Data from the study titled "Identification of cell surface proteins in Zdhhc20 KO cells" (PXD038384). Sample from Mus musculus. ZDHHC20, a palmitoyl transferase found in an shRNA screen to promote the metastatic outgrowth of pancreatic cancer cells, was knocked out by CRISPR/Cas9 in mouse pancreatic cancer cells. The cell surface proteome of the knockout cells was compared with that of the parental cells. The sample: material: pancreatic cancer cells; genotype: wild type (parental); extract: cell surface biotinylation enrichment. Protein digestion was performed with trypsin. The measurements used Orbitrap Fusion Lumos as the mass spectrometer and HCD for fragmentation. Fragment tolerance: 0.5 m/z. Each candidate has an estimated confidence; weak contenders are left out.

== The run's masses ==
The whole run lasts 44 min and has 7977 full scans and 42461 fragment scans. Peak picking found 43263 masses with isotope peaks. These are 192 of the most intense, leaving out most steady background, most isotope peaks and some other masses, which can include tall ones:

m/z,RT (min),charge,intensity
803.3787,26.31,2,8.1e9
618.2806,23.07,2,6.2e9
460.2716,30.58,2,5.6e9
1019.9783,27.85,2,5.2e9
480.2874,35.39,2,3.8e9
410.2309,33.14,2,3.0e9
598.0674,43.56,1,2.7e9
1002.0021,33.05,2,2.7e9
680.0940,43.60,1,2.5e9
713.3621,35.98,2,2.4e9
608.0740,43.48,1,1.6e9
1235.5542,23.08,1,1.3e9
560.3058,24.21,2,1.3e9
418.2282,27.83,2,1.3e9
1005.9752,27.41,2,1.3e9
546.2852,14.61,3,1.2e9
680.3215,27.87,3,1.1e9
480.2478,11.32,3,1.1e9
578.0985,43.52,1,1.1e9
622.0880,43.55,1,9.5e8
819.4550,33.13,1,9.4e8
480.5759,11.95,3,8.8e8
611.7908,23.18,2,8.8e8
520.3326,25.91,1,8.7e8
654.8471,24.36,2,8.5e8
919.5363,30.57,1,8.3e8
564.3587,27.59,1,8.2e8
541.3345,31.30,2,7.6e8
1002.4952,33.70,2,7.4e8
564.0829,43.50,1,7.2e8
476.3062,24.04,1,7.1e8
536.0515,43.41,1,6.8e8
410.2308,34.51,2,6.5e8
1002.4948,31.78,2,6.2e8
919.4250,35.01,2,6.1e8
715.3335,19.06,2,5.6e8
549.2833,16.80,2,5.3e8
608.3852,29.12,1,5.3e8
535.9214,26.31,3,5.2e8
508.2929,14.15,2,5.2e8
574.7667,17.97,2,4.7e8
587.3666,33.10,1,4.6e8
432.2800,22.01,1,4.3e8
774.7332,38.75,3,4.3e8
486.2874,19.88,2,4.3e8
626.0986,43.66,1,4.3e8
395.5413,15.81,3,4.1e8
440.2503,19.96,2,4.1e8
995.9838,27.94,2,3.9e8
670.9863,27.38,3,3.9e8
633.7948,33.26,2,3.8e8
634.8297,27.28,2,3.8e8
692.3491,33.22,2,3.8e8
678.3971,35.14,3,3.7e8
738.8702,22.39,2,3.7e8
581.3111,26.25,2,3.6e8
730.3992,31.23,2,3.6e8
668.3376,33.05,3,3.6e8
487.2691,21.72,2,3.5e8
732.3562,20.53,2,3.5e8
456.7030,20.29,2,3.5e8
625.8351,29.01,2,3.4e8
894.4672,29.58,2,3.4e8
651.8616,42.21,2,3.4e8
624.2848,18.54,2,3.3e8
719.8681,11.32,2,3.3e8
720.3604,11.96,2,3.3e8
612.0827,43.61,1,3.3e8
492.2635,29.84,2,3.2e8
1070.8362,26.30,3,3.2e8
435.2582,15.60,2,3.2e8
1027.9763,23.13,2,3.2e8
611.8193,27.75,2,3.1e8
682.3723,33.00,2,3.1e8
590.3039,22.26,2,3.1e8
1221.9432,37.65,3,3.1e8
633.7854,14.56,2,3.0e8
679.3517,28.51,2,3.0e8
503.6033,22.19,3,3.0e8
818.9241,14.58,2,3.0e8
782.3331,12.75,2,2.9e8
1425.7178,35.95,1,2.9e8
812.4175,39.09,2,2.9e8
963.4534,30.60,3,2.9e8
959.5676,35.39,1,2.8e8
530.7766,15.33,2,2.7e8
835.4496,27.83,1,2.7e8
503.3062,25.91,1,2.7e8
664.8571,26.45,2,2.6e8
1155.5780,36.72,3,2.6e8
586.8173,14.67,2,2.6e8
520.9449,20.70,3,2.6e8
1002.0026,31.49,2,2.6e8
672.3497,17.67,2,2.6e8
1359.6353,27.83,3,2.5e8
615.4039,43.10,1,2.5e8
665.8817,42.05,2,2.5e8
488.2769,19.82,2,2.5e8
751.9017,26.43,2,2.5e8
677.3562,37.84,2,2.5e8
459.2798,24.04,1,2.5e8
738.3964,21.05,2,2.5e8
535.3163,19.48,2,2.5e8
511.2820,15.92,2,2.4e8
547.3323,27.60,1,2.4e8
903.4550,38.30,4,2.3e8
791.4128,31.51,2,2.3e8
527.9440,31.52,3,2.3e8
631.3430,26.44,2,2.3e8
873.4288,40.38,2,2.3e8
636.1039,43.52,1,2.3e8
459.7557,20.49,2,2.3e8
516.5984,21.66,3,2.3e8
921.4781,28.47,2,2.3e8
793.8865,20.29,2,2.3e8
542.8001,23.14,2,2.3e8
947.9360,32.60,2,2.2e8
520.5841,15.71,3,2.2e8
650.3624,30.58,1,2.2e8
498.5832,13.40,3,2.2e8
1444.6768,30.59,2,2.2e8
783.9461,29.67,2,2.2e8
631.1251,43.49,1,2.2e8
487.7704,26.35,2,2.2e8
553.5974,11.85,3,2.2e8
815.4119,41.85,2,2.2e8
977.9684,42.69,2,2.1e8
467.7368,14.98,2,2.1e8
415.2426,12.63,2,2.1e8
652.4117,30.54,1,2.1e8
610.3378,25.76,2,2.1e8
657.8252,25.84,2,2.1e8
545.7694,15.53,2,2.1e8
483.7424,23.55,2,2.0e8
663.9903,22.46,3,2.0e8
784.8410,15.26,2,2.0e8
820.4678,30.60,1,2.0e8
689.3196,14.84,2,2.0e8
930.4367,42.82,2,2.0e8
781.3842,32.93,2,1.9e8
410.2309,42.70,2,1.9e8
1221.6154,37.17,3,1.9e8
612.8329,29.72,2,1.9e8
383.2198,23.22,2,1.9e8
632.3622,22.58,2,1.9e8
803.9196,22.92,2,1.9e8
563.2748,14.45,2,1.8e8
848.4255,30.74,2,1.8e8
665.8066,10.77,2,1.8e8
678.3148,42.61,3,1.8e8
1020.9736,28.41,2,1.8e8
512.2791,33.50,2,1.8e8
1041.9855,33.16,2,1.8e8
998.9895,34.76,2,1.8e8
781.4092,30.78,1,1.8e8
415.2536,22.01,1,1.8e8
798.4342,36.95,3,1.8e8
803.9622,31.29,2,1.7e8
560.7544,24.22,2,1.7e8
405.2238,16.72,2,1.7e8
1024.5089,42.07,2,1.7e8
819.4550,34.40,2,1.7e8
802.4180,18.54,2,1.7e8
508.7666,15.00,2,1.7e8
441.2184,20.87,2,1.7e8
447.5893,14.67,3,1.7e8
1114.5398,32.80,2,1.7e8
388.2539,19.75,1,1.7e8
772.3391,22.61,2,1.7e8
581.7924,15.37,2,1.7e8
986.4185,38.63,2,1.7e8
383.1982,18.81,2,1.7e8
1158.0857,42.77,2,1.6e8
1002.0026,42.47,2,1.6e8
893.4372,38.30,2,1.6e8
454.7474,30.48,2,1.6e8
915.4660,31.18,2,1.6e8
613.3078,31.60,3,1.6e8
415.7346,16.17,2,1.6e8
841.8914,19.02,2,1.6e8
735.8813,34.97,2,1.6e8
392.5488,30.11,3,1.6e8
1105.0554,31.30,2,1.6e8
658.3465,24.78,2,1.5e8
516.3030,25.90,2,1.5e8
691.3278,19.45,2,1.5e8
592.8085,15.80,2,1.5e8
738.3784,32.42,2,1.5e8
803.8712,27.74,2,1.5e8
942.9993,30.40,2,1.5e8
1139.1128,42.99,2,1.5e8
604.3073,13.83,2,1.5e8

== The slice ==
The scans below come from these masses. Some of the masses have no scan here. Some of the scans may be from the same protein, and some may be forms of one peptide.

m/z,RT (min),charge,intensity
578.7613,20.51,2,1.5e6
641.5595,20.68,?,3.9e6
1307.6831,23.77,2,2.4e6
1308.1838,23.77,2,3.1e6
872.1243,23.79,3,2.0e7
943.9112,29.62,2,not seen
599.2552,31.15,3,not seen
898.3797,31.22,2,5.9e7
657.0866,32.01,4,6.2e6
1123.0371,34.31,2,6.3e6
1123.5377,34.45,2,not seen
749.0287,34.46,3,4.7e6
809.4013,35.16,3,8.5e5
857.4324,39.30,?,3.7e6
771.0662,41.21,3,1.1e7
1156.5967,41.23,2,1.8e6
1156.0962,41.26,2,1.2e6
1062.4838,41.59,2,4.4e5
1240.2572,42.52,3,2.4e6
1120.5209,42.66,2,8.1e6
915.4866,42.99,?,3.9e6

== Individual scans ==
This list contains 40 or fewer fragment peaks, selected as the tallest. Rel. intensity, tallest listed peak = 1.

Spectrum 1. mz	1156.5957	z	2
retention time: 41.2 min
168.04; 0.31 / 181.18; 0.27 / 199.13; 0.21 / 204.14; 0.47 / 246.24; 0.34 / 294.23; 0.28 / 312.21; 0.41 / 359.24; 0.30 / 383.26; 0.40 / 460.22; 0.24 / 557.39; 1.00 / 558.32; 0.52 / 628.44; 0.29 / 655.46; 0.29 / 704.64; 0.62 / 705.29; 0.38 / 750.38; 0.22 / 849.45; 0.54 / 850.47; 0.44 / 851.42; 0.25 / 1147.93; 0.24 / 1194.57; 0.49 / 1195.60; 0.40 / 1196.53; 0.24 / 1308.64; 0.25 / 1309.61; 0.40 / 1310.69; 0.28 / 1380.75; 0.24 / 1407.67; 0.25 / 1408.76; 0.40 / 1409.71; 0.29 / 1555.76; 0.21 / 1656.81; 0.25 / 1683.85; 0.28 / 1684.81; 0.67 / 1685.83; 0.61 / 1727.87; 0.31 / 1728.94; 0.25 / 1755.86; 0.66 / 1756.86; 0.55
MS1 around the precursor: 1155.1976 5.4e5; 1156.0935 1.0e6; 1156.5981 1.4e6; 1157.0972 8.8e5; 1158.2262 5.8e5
Fragment assignments: {"y2": 246.24, "y3": 359.24, "y4": 460.22, "y5": 557.39, "y6": 628.44, "b11^2": 655.46, "b6": 750.38, "b7": 849.45, "precursor-H2O^2": 1147.93, "b10": 1194.57, "b10 isotope": 1195.60, "b11": 1309.61, "b11 isotope": 1310.69, "a12": 1380.75, "b12": 1408.76, "b12 isotope": 1409.71, "b13": 1555.76, "a14": 1656.81, "b14": 1684.81, "b14 isotope": 1685.83, "b15": 1755.86, "b15 isotope": 1756.86}
Top hit: RFVCMLVTEDN[+0.9840]VFEAPTLVK (more likely than not); or RFVCMLVTEDNVFEAPTLVK as its M+1 isotope (less likely)
The extra dalton could be deamidation or an isotope peak.
Source protein: CD166 antigen (Alcam, Q61490)

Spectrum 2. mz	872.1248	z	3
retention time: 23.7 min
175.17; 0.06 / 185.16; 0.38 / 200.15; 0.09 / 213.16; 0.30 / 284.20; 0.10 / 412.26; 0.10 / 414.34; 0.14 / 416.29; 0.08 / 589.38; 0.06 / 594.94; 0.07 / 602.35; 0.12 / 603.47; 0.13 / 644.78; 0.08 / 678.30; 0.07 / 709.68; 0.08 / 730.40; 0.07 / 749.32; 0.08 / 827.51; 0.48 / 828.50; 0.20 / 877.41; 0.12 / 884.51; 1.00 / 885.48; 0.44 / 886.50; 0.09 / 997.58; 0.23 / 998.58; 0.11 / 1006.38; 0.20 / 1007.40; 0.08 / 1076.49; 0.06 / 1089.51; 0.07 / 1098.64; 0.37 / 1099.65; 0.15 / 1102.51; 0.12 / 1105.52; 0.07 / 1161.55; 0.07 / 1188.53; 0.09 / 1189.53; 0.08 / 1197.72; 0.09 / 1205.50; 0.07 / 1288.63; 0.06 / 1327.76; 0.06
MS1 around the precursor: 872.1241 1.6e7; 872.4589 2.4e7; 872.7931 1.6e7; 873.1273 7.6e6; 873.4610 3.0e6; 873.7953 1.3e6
Fragment assignments: {"y1": 175.17, "a2": 185.16, "b2": 213.16, "b3": 284.20, "b4": 412.26, "y8^2": 414.34, "y4": 416.29, "y6": 602.35, "b12^2": 644.78, "b13^2": 709.68, "y7": 730.40, "y8": 827.51, "y8 isotope": 828.50, "y9": 884.51, "y9 isotope": 885.48, "y10": 997.58, "y10 isotope": 998.58, "b10": 1089.51, "y11": 1098.64, "y11 isotope": 1099.65, "y21^2": 1102.51, "y12": 1197.72, "b12": 1288.63}
Top hit: VIAQPENHAEAQEVTIGPQSVAVAR (almost certain)
Source protein: Nectin-2 (Nectin2, P32507)

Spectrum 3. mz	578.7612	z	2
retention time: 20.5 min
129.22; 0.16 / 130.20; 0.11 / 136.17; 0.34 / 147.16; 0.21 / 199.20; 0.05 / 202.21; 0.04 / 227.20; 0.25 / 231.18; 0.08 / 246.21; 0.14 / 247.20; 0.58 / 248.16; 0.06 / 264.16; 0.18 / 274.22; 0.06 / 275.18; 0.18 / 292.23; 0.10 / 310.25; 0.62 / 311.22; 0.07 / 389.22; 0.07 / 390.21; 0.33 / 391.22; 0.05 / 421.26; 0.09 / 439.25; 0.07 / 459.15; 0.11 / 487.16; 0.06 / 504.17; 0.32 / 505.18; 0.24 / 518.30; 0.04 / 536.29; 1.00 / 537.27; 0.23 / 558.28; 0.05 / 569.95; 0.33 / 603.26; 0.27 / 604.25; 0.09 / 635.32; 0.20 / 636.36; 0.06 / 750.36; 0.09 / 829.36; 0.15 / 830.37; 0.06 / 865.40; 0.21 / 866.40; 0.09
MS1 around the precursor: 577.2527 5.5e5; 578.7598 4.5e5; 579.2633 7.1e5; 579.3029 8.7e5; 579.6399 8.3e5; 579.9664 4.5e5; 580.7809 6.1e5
Fragment assignments: {"y1-H2O": 129.22, "imm(Y)": 136.17, "y1": 147.16, "a2": 264.16, "b2-H2O": 274.22, "b2-NH3": 275.18, "b2 or y2-H2O": 292.23, "y2": 310.25, "b3-H2O": 389.22, "b3-NH3": 390.21, "b3-NH3 isotope": 391.22, "y3-H2O": 421.26, "y3": 439.25, "b4-H2O": 504.17, "y4-H2O": 518.30, "y4": 536.29, "y4 isotope": 537.27, "precursor-H2O^2": 569.95, "b5-H2O": 603.26, "y5": 635.32, "y5 isotope": 636.36, "y6": 750.36, "b7-H2O": 829.36, "y7": 865.40, "y7 isotope": 866.40}
Top hit: QYDDVPEYK (almost certain)
Source protein: CD166 antigen (Alcam, Q61490)

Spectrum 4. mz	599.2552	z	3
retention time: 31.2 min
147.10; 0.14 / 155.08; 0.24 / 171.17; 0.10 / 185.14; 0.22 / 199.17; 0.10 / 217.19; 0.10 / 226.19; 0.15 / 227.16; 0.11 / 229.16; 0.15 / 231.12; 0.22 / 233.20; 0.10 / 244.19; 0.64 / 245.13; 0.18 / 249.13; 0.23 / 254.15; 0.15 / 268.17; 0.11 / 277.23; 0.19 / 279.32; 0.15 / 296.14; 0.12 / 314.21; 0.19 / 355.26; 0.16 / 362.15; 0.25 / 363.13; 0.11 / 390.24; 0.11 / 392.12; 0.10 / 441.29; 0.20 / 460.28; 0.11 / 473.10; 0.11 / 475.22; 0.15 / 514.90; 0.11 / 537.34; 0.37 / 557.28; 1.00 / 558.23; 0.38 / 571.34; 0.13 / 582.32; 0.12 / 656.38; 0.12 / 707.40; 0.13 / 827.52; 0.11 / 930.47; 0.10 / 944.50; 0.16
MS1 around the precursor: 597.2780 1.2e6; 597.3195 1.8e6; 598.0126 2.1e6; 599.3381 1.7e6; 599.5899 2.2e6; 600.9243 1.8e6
Fragment assignments: {"y1": 147.10, "y2-H2O": 226.19, "b2": 231.12, "y2": 244.19, "y5^2": 279.32, "y3-H2O": 355.26, "b3": 362.15, "y4": 460.28, "b4": 475.22, "y5": 557.28, "y5 isotope": 558.23, "y6": 656.38, "y8": 827.52, "y9": 930.47}
Top hit: DDMIFEDCGNVPSEPK (almost certain)
Source protein: Sodium/potassium-transporting ATPase subunit beta-1 (Atp1b1, P14094)

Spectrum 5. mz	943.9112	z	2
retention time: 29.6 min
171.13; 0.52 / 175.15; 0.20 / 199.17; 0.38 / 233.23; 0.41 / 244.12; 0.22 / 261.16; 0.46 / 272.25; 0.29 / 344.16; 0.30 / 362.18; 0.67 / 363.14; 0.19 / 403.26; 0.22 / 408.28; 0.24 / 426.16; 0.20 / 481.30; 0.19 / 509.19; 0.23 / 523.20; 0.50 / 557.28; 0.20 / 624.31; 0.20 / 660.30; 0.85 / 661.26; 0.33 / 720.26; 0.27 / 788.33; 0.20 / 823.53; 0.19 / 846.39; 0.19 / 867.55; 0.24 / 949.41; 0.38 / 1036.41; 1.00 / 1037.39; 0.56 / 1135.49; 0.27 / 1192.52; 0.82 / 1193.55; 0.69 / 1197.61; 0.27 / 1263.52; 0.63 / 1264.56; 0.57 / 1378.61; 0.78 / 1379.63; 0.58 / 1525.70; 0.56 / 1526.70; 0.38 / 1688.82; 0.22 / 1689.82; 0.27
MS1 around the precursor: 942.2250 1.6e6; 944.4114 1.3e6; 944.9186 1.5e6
Fragment assignments: {"a2": 171.13, "y1": 175.15, "b2": 199.17, "y2": 272.25, "b3-H2O": 344.16, "b3": 362.18, "b3 isotope": 363.14, "y3": 403.26, "a4": 481.30, "b4": 509.19, "b5": 624.31, "y5": 660.30, "y5 isotope": 661.26, "y7": 846.39, "y8": 949.41, "y9": 1036.41, "y9 isotope": 1037.39, "y10": 1135.49, "y11": 1192.52, "y11 isotope": 1193.55, "y12": 1263.52, "y12 isotope": 1264.56, "y13": 1378.61, "y13 isotope": 1379.63, "y14": 1525.70, "y14 isotope": 1526.70, "y15": 1688.82, "y15 isotope": 1689.82}
Top hit: TPYFDAGVSCADQEMPR (highly likely)
Source protein: Nectin-2 (Nectin2, P32507)

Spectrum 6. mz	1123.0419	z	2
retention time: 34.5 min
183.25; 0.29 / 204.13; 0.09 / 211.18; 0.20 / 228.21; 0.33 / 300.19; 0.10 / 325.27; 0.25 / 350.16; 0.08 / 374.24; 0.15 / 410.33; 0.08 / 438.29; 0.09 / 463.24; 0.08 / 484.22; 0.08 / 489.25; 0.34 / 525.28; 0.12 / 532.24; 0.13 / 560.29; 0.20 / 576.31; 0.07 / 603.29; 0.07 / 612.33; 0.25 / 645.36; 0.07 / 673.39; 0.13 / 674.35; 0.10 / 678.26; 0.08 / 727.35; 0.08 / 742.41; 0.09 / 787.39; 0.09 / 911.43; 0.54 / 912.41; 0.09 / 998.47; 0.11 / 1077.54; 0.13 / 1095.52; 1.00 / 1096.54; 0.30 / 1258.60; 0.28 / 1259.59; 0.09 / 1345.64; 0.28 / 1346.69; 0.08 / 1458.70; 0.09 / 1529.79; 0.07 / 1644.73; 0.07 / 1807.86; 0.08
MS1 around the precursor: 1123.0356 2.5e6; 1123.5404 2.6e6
Fragment assignments: {"b2-NH3": 211.18, "b2": 228.21, "b3": 325.27, "a4": 410.33, "b4": 438.29, "y4": 525.28, "y5": 612.33, "y12^2": 673.39, "y6": 727.35, "b7": 787.39, "y8": 911.43, "y8 isotope": 912.41, "y9": 998.47, "y10-H2O": 1077.54, "y10": 1095.52, "y10 isotope": 1096.54, "y11": 1258.60, "y11 isotope": 1259.59, "y12": 1345.64, "y12 isotope": 1346.69, "y13": 1458.70, "y14": 1529.79, "y15": 1644.73, "y16": 1807.86}
Top hit: INPIYDALSYPSPSDSYQSK (almost certain)
Source protein: Nectin-2 (Nectin2, P32507)

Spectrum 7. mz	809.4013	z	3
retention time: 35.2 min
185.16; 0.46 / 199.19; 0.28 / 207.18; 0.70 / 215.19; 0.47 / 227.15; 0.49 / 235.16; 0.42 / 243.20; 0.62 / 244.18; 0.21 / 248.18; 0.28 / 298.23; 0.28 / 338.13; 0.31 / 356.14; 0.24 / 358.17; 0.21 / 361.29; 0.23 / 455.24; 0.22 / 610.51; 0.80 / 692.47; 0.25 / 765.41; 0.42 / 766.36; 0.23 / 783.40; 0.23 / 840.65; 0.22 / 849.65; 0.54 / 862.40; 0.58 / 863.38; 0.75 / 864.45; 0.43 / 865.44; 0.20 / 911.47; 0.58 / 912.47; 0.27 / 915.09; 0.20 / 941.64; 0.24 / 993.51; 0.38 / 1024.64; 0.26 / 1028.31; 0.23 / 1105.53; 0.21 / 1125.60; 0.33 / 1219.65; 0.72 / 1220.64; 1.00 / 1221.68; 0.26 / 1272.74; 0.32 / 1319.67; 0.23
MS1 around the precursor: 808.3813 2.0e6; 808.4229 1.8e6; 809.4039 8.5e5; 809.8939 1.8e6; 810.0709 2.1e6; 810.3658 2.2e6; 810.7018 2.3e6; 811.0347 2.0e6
Fragment assignments: {"a2": 215.19, "b4^2": 235.16, "b2": 243.20, "y17^3": 610.51, "y7": 783.40, "y16-H2O^2": 840.65, "y16^2": 849.65, "y9": 911.47, "y9 isotope": 912.47, "y17^2": 915.09, "y10": 1024.64, "y19^2": 1028.31, "y11": 1125.60, "y12": 1272.74}
Top hit: LEEPEMPSQLFTLGASEHSPVK (highly likely)
Source protein: Nectin-2 (Nectin2, P32507)

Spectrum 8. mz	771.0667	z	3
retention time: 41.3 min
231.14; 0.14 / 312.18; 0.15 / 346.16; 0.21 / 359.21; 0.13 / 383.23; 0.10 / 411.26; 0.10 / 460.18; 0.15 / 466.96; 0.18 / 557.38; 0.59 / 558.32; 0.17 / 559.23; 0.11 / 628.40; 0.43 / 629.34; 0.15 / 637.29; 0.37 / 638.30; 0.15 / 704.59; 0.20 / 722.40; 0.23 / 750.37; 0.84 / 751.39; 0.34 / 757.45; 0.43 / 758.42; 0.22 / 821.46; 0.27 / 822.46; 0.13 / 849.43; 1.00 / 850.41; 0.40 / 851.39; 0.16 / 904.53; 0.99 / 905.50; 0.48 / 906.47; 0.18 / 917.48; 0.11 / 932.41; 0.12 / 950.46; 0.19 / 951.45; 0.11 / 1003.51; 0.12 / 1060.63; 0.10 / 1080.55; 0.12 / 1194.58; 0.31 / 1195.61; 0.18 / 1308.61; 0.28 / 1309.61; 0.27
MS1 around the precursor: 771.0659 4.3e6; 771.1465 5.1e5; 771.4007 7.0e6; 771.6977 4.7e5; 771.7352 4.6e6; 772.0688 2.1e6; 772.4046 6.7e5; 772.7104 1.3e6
Fragment assignments: {"y4^2": 231.14, "y3": 359.21, "y4": 460.18, "y5": 557.38, "y5 isotope": 558.32, "y6": 628.40, "y6 isotope": 629.34, "b5": 637.29, "b5 isotope": 638.30, "b12^2": 704.59, "a6": 722.40, "b6": 750.37, "b6 isotope": 751.39, "y7": 757.45, "y7 isotope": 758.42, "a7": 821.46, "b7": 849.43, "b7 isotope": 850.41, "y8": 904.53, "y8 isotope": 905.50, "b16-H2O^2": 917.48, "b8-H2O": 932.41, "b8": 950.46, "b8 isotope": 951.45, "y9": 1003.51, "b10": 1194.58, "b10 isotope": 1195.61, "b11": 1308.61, "b11 isotope": 1309.61}
Top hit: RFVCMLVTEDNVFEAPTLVK (almost certain)
Source protein: CD166 antigen (Alcam, Q61490)

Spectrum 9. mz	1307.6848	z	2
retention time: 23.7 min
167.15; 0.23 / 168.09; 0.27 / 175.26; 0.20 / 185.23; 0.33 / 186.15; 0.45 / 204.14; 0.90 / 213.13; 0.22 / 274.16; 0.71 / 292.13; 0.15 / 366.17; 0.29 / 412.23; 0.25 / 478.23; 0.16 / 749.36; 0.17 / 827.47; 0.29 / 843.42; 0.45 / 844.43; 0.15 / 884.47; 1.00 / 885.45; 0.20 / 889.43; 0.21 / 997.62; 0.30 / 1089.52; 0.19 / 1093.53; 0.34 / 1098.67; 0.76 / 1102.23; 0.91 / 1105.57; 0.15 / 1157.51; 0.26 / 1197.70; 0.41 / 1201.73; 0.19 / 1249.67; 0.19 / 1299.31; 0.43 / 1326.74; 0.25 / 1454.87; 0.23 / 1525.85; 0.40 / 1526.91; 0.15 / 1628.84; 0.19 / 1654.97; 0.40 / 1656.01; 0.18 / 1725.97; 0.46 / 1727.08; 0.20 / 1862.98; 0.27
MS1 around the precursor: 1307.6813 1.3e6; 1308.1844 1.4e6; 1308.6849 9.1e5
The same neutral mass as scan 2, at another charge and at about the same time. Recurring here: scan 2's b10, y1, y8, y9, y10, y11, y12 and y21^2.
Fragment assignments: {"y1": 175.26, "a2": 185.23, "b2": 213.13, "b4": 412.23, "y8": 827.47, "y9": 884.47, "y9 isotope": 885.45, "b8": 889.43, "y10": 997.62, "b10": 1089.52, "y11": 1098.67, "y21^2": 1102.23, "y12": 1197.70, "y23^2": 1201.73, "y13": 1326.74, "y14": 1454.87, "y15": 1525.85, "y15 isotope": 1526.91, "y16": 1654.97, "y16 isotope": 1656.01, "y17": 1725.97, "y17 isotope": 1727.08, "y18": 1862.98}
Top hit: VIAQPENHAEAQEVTIGPQSVAVAR (almost certain)
Source protein: Nectin-2 (Nectin2, P32507)

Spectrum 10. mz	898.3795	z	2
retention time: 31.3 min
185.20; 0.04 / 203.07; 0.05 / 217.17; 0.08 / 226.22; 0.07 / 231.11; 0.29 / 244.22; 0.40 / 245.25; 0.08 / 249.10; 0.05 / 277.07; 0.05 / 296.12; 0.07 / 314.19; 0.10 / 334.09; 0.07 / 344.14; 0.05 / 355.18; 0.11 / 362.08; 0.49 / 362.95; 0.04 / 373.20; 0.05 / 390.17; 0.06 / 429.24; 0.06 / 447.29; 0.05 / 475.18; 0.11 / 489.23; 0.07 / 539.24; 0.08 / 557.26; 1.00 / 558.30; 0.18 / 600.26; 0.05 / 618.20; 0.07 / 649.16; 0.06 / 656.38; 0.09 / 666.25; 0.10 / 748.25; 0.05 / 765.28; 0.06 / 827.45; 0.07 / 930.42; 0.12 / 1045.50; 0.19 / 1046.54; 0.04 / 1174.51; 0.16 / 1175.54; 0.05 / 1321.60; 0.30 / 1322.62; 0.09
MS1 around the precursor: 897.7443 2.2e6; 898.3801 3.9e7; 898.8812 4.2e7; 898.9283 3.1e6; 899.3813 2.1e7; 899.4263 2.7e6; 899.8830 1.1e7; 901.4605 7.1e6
The same neutral mass as scan 4, in a different charge state and at about the same time. The peaks in common include that scan's b2, b3, b4, y2, y5, y6, y8 and y9.
Fragment assignments: {"a2": 203.07, "y2-H2O": 226.22, "b2": 231.11, "y2": 244.22, "a3": 334.09, "b3-H2O": 344.14, "y3-H2O": 355.18, "b3": 362.08, "b3 isotope": 362.95, "y3": 373.20, "a4": 447.29, "b4": 475.18, "y5-H2O": 539.24, "y5": 557.26, "y5 isotope": 558.30, "y6": 656.38, "y8": 827.45, "y9": 930.42, "y10": 1045.50, "y10 isotope": 1046.54, "y11": 1174.51, "y11 isotope": 1175.54, "y12": 1321.60, "y12 isotope": 1322.62}
Top hit: DDMIFEDCGNVPSEPK (almost certain)
Source protein: Sodium/potassium-transporting ATPase subunit beta-1 (Atp1b1, P14094)

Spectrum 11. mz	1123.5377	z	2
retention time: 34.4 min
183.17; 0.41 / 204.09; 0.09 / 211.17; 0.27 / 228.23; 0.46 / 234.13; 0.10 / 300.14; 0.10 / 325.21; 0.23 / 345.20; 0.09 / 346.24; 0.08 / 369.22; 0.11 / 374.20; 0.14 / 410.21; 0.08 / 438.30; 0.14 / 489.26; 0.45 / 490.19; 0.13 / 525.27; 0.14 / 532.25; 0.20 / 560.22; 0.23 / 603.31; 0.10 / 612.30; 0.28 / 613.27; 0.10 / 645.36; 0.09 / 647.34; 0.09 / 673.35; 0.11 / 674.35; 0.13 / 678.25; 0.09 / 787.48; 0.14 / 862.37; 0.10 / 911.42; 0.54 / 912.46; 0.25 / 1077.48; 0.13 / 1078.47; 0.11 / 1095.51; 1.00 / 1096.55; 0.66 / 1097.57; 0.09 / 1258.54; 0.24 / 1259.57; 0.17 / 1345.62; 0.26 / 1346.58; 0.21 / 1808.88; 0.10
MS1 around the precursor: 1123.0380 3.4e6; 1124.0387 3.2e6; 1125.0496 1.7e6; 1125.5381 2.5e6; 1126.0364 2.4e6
Fragment assignments: {"b2-NH3": 211.17, "b2": 228.23, "y2": 234.13, "b3": 325.21, "y3-NH3": 345.20, "a4": 410.21, "b4": 438.30, "y4": 525.27, "y5": 612.30, "y5 isotope": 613.27, "y12^2": 673.35, "b7": 787.48, "y8": 911.42, "y8 isotope": 912.46, "y10-H2O": 1077.48, "y10": 1095.51, "y10 isotope": 1096.55, "y11": 1258.54, "y11 isotope": 1259.57, "y12": 1345.62, "y12 isotope": 1346.58}
Top hit: INPIYDALSYPSPSDSYQSK as its M+1 isotope (almost certain)
Source protein: Nectin-2 (Nectin2, P32507)

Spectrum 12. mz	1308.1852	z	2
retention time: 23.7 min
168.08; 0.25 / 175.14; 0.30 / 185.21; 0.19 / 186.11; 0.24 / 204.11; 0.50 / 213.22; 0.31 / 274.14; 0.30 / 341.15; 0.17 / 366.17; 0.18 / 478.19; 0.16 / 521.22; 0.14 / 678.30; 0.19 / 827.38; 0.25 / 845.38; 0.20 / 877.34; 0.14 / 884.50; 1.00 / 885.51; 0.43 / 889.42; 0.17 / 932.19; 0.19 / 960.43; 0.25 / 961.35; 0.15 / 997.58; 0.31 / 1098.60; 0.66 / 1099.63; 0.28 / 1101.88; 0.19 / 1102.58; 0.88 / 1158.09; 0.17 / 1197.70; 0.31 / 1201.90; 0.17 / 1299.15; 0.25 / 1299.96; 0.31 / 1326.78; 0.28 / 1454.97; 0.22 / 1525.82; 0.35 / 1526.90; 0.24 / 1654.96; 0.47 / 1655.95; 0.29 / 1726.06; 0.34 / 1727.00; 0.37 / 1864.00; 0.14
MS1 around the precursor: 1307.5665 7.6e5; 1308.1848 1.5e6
Fragment assignments: {"y1": 175.14, "a2": 185.21, "b2": 213.22, "y8": 827.38, "y9": 884.50, "y9 isotope": 885.51, "b8": 889.42, "y18^2": 932.19, "b9": 960.43, "b9 isotope": 961.35, "y10": 997.58, "y11": 1098.60, "y11 isotope": 1099.63, "y21^2": 1101.88, "y12": 1197.70, "y23^2": 1201.90, "y13": 1326.78, "y14": 1454.97, "y15": 1525.82, "y15 isotope": 1526.90, "y16": 1654.96, "y16 isotope": 1655.95, "y17": 1726.06, "y17 isotope": 1727.00}
Top hit: VIAQPENHAEAQEVTIGPQSVAVAR as its M+1 isotope (almost certain)
Source protein: Nectin-2 (Nectin2, P32507)

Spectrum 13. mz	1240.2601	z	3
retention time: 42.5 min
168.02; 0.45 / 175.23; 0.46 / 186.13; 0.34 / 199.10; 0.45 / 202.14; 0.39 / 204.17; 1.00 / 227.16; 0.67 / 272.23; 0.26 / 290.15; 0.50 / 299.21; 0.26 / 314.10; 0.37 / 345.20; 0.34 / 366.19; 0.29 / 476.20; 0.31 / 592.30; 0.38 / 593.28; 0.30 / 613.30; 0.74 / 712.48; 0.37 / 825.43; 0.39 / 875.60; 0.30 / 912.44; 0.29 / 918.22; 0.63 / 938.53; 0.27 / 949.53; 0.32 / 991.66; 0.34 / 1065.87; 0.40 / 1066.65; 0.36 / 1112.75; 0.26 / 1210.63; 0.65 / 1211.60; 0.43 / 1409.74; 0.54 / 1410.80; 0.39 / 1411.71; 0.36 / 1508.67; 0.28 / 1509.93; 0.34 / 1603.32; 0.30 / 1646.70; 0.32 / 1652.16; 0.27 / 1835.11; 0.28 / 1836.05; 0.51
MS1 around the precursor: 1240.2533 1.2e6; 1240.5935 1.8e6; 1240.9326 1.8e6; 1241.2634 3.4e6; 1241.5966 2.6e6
Fragment assignments: {"y1": 175.23, "b2": 202.14, "y2-H2O": 272.23, "y2": 290.15, "b3": 299.21, "y4": 476.20, "y5": 613.30, "y6": 712.48, "y7": 825.43, "y18^2": 918.22, "y8": 938.53, "y19^2 or b18^2": 991.66, "y30^3": 1065.87, "y9": 1066.65, "y22^2": 1112.75, "y11": 1210.63, "y11 isotope": 1211.60, "y13": 1409.74, "y13 isotope": 1410.80, "y14": 1508.67, "y31^2": 1646.70, "y18": 1835.11}
Top hit: SNPEPTDYDWSTTSGVFPASAVAQGSQLLVHSVDR (almost certain)
Source protein: Nectin-2 (Nectin2, P32507)

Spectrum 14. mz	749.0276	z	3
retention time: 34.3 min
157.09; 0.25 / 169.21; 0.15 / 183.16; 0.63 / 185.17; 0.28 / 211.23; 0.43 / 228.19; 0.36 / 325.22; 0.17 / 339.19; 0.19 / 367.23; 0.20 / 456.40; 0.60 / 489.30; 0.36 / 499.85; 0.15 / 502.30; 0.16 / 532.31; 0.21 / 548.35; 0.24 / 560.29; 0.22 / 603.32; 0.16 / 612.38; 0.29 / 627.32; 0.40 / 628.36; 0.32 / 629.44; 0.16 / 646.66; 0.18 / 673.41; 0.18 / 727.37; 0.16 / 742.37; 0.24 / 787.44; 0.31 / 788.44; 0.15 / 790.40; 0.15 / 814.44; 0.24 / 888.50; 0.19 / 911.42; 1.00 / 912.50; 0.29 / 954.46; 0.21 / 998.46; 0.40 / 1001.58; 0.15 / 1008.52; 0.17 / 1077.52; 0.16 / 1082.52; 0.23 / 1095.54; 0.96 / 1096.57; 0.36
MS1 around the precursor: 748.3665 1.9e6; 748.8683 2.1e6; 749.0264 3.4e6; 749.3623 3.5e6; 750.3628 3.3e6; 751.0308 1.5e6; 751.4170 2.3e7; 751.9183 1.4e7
The same neutral mass as scan 6, at another charge and at about the same time. Shared peaks include that scan's b3, b7, y5, y6, y8, y9, y10 and y12^2.
Fragment assignments: {"b2": 228.19, "b3": 325.22, "y8^2": 456.40, "y9^2": 499.85, "y10^2": 548.35, "y5": 612.38, "y12^2": 673.41, "y6": 727.37, "b7": 787.44, "b7 isotope": 788.44, "y7": 814.44, "y8": 911.42, "y8 isotope": 912.50, "y9": 998.46, "y10-H2O": 1077.52, "y10": 1095.54, "y10 isotope": 1096.57}
Top hit: INPIYDALSYPSPSDSYQSK (almost certain)
Source protein: Nectin-2 (Nectin2, P32507)

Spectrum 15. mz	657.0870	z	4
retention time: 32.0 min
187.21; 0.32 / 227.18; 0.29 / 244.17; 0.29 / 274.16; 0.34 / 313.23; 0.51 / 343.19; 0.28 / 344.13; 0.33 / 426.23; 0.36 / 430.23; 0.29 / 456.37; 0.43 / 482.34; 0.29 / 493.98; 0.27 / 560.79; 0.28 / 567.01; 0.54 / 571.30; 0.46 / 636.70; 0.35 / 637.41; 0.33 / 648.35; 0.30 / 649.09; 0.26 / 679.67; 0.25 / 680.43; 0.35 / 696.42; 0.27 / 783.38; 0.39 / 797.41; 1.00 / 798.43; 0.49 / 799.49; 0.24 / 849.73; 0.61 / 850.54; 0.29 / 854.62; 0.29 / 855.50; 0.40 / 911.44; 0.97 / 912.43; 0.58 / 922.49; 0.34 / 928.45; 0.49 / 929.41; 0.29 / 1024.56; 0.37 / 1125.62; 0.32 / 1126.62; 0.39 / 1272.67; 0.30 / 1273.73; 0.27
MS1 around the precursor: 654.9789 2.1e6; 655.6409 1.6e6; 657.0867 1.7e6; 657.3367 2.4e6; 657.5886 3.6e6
Against scan 7, the neutral mass is about 199.14 Da heavier. The peaks in common include that scan's y7, y9, y10, y11, y12 and y16^2.
Fragment assignments: {"b3": 313.23, "y3": 343.19, "y4": 430.23, "y9^2": 456.37, "y16-H2O^3": 560.79, "y16^3": 567.01, "b5": 571.30, "y12^2": 636.70, "y6": 696.42, "y7": 783.38, "b7": 797.41, "b7 isotope": 798.43, "y16^2": 849.73, "y8": 854.62, "y9": 911.44, "y9 isotope": 912.43, "b8": 928.45, "b8 isotope": 929.41, "y10": 1024.56, "y11": 1125.62, "y12": 1272.67, "y12 isotope": 1273.73}
Top hit: AKLEEPEMPSQLFTLGASEHSPVK (almost certain)
Source protein: Nectin-2 (Nectin2, P32507)

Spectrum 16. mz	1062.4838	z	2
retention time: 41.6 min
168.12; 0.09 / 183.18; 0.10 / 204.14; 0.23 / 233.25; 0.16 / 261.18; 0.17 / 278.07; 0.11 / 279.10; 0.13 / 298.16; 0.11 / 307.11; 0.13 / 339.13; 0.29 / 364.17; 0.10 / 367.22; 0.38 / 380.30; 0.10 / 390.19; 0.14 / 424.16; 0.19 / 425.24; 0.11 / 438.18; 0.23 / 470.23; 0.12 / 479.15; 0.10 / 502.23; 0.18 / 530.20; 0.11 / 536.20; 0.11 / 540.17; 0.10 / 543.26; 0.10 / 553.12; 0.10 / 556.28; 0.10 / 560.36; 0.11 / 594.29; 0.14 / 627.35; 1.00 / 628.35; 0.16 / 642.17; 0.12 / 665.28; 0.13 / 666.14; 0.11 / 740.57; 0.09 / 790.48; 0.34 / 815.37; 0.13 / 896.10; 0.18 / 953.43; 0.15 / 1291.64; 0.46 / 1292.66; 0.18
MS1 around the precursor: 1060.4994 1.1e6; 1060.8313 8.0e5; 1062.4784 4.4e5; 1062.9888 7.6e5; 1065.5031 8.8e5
Fragment assignments: {"y2": 204.14, "y3": 367.22, "a5": 438.18, "y4": 530.20, "y5": 627.35, "y5 isotope": 628.35, "y6": 790.48, "b8-H2O": 815.37, "y7": 953.43, "y10": 1291.64, "y10 isotope": 1292.66}
Top hit: GMGGYYGFPLQYYPYYGK (highly likely)
Source protein: Sodium/potassium-transporting ATPase subunit beta-1 (Atp1b1, P14094)

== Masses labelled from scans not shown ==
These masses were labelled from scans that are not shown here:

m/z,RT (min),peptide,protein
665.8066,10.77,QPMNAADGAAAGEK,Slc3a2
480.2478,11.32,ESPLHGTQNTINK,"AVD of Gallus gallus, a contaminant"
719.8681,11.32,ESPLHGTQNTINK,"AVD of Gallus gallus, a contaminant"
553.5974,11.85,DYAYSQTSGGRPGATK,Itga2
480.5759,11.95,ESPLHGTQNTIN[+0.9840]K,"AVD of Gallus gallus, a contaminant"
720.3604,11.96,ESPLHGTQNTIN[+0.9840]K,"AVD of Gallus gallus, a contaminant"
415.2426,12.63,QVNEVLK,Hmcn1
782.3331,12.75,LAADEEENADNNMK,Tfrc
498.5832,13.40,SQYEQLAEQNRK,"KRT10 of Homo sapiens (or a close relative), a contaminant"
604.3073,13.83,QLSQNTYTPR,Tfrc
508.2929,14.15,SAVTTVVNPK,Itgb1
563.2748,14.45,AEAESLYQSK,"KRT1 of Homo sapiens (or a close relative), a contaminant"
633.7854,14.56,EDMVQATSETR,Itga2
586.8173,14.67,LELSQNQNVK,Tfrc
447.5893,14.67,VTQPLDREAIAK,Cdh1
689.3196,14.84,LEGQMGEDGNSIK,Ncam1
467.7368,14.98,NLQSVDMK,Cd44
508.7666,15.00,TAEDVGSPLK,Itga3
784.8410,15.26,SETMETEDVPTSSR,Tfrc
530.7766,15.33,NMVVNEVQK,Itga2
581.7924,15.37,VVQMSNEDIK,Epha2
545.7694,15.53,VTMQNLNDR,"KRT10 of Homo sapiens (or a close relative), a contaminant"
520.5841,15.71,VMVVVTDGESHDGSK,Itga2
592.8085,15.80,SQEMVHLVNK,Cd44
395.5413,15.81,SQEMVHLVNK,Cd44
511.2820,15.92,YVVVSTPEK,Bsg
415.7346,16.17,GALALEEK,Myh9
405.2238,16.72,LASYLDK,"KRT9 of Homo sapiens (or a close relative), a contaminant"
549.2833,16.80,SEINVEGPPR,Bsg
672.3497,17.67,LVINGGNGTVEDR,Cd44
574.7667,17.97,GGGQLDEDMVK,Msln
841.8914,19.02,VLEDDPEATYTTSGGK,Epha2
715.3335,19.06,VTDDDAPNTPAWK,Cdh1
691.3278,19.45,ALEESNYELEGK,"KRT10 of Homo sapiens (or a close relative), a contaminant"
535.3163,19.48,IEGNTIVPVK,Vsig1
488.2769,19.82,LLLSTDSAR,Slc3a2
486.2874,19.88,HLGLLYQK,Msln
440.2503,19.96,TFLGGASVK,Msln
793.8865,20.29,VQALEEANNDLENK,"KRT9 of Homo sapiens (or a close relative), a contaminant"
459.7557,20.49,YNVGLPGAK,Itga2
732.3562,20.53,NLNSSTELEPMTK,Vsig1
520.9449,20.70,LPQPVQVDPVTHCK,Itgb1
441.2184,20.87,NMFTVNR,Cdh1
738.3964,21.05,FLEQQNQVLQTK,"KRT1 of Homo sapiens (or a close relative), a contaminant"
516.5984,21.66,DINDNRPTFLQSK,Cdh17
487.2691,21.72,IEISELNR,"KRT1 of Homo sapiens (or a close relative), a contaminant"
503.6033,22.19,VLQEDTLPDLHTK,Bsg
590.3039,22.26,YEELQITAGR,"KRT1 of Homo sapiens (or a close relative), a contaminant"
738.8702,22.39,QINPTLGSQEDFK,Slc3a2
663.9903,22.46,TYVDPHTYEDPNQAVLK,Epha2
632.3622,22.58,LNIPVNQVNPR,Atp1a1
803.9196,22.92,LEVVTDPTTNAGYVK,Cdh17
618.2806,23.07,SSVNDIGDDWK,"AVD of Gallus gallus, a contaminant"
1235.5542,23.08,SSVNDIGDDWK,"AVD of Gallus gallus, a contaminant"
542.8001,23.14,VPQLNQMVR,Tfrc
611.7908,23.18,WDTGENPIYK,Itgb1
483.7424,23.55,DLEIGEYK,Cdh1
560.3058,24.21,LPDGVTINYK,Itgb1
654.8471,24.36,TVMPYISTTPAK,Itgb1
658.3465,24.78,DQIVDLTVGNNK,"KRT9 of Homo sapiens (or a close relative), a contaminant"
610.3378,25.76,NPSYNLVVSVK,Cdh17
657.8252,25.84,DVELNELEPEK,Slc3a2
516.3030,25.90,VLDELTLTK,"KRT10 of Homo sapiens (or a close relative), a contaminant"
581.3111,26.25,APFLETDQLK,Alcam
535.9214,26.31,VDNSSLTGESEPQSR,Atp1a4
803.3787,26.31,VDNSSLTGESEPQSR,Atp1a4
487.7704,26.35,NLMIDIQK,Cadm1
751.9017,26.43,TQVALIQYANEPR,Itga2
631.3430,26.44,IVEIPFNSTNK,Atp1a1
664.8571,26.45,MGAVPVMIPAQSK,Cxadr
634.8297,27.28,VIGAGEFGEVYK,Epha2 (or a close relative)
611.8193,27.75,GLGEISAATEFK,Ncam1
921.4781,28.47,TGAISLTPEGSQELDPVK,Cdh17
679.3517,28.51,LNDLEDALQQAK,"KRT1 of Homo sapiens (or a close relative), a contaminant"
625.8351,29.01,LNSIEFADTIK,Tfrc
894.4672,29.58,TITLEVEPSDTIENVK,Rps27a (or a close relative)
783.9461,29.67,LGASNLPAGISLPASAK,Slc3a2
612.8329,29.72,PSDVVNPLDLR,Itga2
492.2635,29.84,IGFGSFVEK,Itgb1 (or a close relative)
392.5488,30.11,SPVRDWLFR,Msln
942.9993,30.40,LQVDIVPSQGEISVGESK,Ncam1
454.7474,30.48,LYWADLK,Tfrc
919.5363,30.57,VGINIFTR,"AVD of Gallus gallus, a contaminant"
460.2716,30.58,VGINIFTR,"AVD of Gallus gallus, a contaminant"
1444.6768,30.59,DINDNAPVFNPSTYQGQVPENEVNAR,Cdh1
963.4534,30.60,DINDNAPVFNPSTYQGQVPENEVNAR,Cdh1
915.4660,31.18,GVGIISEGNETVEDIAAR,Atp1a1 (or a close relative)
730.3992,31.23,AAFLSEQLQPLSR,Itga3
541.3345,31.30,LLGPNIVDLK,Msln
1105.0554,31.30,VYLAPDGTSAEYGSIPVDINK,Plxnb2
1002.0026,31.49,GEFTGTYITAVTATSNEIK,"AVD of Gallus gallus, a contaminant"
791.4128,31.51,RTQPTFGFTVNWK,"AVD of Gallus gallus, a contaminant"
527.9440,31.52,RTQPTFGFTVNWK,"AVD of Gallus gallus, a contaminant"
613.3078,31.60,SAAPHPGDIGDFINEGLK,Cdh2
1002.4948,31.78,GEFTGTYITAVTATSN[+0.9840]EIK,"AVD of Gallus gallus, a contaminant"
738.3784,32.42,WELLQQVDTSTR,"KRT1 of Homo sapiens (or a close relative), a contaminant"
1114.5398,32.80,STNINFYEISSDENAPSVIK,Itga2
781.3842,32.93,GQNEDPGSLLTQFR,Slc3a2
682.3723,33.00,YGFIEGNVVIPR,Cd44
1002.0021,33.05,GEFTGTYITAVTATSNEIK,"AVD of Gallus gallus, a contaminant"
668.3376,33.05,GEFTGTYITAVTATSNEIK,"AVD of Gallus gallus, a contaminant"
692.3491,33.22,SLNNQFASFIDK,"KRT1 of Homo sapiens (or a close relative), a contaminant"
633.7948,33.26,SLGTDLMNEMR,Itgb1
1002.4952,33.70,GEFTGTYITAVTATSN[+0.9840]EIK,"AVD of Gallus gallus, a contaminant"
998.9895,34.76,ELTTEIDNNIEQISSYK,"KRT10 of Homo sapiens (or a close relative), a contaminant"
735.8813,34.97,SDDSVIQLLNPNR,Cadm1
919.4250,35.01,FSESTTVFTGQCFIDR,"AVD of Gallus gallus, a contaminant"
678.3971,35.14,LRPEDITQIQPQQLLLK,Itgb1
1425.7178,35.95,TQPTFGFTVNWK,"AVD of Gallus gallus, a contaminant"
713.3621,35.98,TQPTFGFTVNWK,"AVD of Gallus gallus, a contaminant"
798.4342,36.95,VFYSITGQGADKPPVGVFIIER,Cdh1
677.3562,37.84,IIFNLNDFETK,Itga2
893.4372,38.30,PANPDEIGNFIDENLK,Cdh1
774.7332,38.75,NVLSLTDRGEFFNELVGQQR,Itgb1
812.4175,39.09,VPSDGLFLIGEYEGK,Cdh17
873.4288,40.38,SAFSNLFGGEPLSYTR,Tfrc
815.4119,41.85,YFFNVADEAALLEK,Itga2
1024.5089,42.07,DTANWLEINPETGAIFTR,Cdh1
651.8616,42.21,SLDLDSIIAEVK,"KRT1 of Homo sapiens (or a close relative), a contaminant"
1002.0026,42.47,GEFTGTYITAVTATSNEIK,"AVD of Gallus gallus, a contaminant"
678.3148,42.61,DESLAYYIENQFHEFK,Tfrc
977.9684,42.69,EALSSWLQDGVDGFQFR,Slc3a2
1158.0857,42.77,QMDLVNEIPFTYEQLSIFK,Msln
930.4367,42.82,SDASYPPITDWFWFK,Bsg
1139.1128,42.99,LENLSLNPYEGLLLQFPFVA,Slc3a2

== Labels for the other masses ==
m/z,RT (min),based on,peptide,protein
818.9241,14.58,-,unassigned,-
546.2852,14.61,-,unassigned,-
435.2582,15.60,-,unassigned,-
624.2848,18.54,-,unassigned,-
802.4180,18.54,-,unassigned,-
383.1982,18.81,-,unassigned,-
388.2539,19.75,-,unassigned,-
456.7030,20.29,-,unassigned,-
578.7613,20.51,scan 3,QYDDVPEYK,Alcam
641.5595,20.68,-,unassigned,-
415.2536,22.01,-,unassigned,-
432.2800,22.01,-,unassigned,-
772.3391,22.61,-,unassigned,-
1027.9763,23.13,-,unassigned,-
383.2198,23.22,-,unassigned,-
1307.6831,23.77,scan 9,VIAQPENHAEAQEVTIGPQSVAVAR,Nectin2
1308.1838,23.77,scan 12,VIAQPENHAEAQEVTIGPQSVAVAR as its M+1 isotope,Nectin2
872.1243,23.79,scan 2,VIAQPENHAEAQEVTIGPQSVAVAR,Nectin2
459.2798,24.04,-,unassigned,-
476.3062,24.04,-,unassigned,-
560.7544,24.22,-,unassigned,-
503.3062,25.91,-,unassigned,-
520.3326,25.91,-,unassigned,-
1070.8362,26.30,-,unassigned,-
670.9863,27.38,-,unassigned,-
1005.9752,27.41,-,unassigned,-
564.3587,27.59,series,"probably an ethoxylated polymer, in a series with steps of C2H4O",-
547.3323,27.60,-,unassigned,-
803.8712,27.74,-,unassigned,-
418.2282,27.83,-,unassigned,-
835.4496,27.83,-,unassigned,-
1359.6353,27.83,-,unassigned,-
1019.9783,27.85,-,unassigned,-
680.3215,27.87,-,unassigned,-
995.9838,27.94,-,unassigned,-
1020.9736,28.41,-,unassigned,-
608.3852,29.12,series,"probably an ethoxylated polymer, in a series with steps of C2H4O",-
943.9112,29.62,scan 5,TPYFDAGVSCADQEMPR,Nectin2
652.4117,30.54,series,"probably an ethoxylated polymer, in a series with steps of C2H4O",-
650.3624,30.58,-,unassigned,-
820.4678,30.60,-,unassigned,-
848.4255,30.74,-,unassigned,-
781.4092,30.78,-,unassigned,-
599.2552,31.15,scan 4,DDMIFEDCGNVPSEPK,Atp1b1
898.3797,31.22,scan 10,DDMIFEDCGNVPSEPK,Atp1b1
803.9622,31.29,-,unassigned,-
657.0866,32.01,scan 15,AKLEEPEMPSQLFTLGASEHSPVK,Nectin2
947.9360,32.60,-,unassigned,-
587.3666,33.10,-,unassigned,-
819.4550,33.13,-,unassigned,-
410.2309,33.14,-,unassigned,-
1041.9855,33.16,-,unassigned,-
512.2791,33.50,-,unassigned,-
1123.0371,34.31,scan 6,INPIYDALSYPSPSDSYQSK,Nectin2
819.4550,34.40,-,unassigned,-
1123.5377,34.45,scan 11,INPIYDALSYPSPSDSYQSK as its M+1 isotope,Nectin2
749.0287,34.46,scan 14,INPIYDALSYPSPSDSYQSK,Nectin2
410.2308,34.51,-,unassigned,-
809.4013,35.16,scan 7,LEEPEMPSQLFTLGASEHSPVK,Nectin2
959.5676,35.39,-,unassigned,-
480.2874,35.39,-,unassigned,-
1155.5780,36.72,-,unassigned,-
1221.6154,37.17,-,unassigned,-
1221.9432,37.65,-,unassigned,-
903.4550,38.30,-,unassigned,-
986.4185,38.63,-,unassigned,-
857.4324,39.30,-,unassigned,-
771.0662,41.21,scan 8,RFVCMLVTEDNVFEAPTLVK,Alcam
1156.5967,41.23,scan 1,RFVCMLVTEDN[+0.9840]VFEAPTLVK (uncertain),Alcam
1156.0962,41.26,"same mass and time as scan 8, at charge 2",RFVCMLVTEDNVFEAPTLVK,Alcam
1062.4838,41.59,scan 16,GMGGYYGFPLQYYPYYGK,Atp1b1
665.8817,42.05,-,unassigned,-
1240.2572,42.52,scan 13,SNPEPTDYDWSTTSGVFPASAVAQGSQLLVHSVDR,Nectin2
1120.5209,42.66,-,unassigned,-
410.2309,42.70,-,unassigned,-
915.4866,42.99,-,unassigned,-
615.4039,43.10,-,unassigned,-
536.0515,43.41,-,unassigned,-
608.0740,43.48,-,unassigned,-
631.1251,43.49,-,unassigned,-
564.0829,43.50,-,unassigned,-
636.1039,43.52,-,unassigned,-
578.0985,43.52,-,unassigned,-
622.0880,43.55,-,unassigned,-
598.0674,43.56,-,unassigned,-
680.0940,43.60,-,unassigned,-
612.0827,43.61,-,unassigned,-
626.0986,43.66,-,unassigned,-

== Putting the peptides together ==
- Scans 1, 3 and 8: 2 peptides of CD166 antigen (Alcam, Q61490). These scans cover residues 79-87 and 110-129 of its 583 residues.
- Scans 2, 5, 6, 7, 9, 11, 12, 13, 14 and 15: 6 peptides of Nectin-2 (Nectin2, P32507). These scans cover residues 149-173, 278-312, 404-444 and 501-520 of its 530 residues.
- Scans 4, 10 and 16: 2 peptides of Sodium/potassium-transporting ATPase subunit beta-1 (Atp1b1, P14094). These scans cover residues 119-134 and 232-249 of its 304 residues.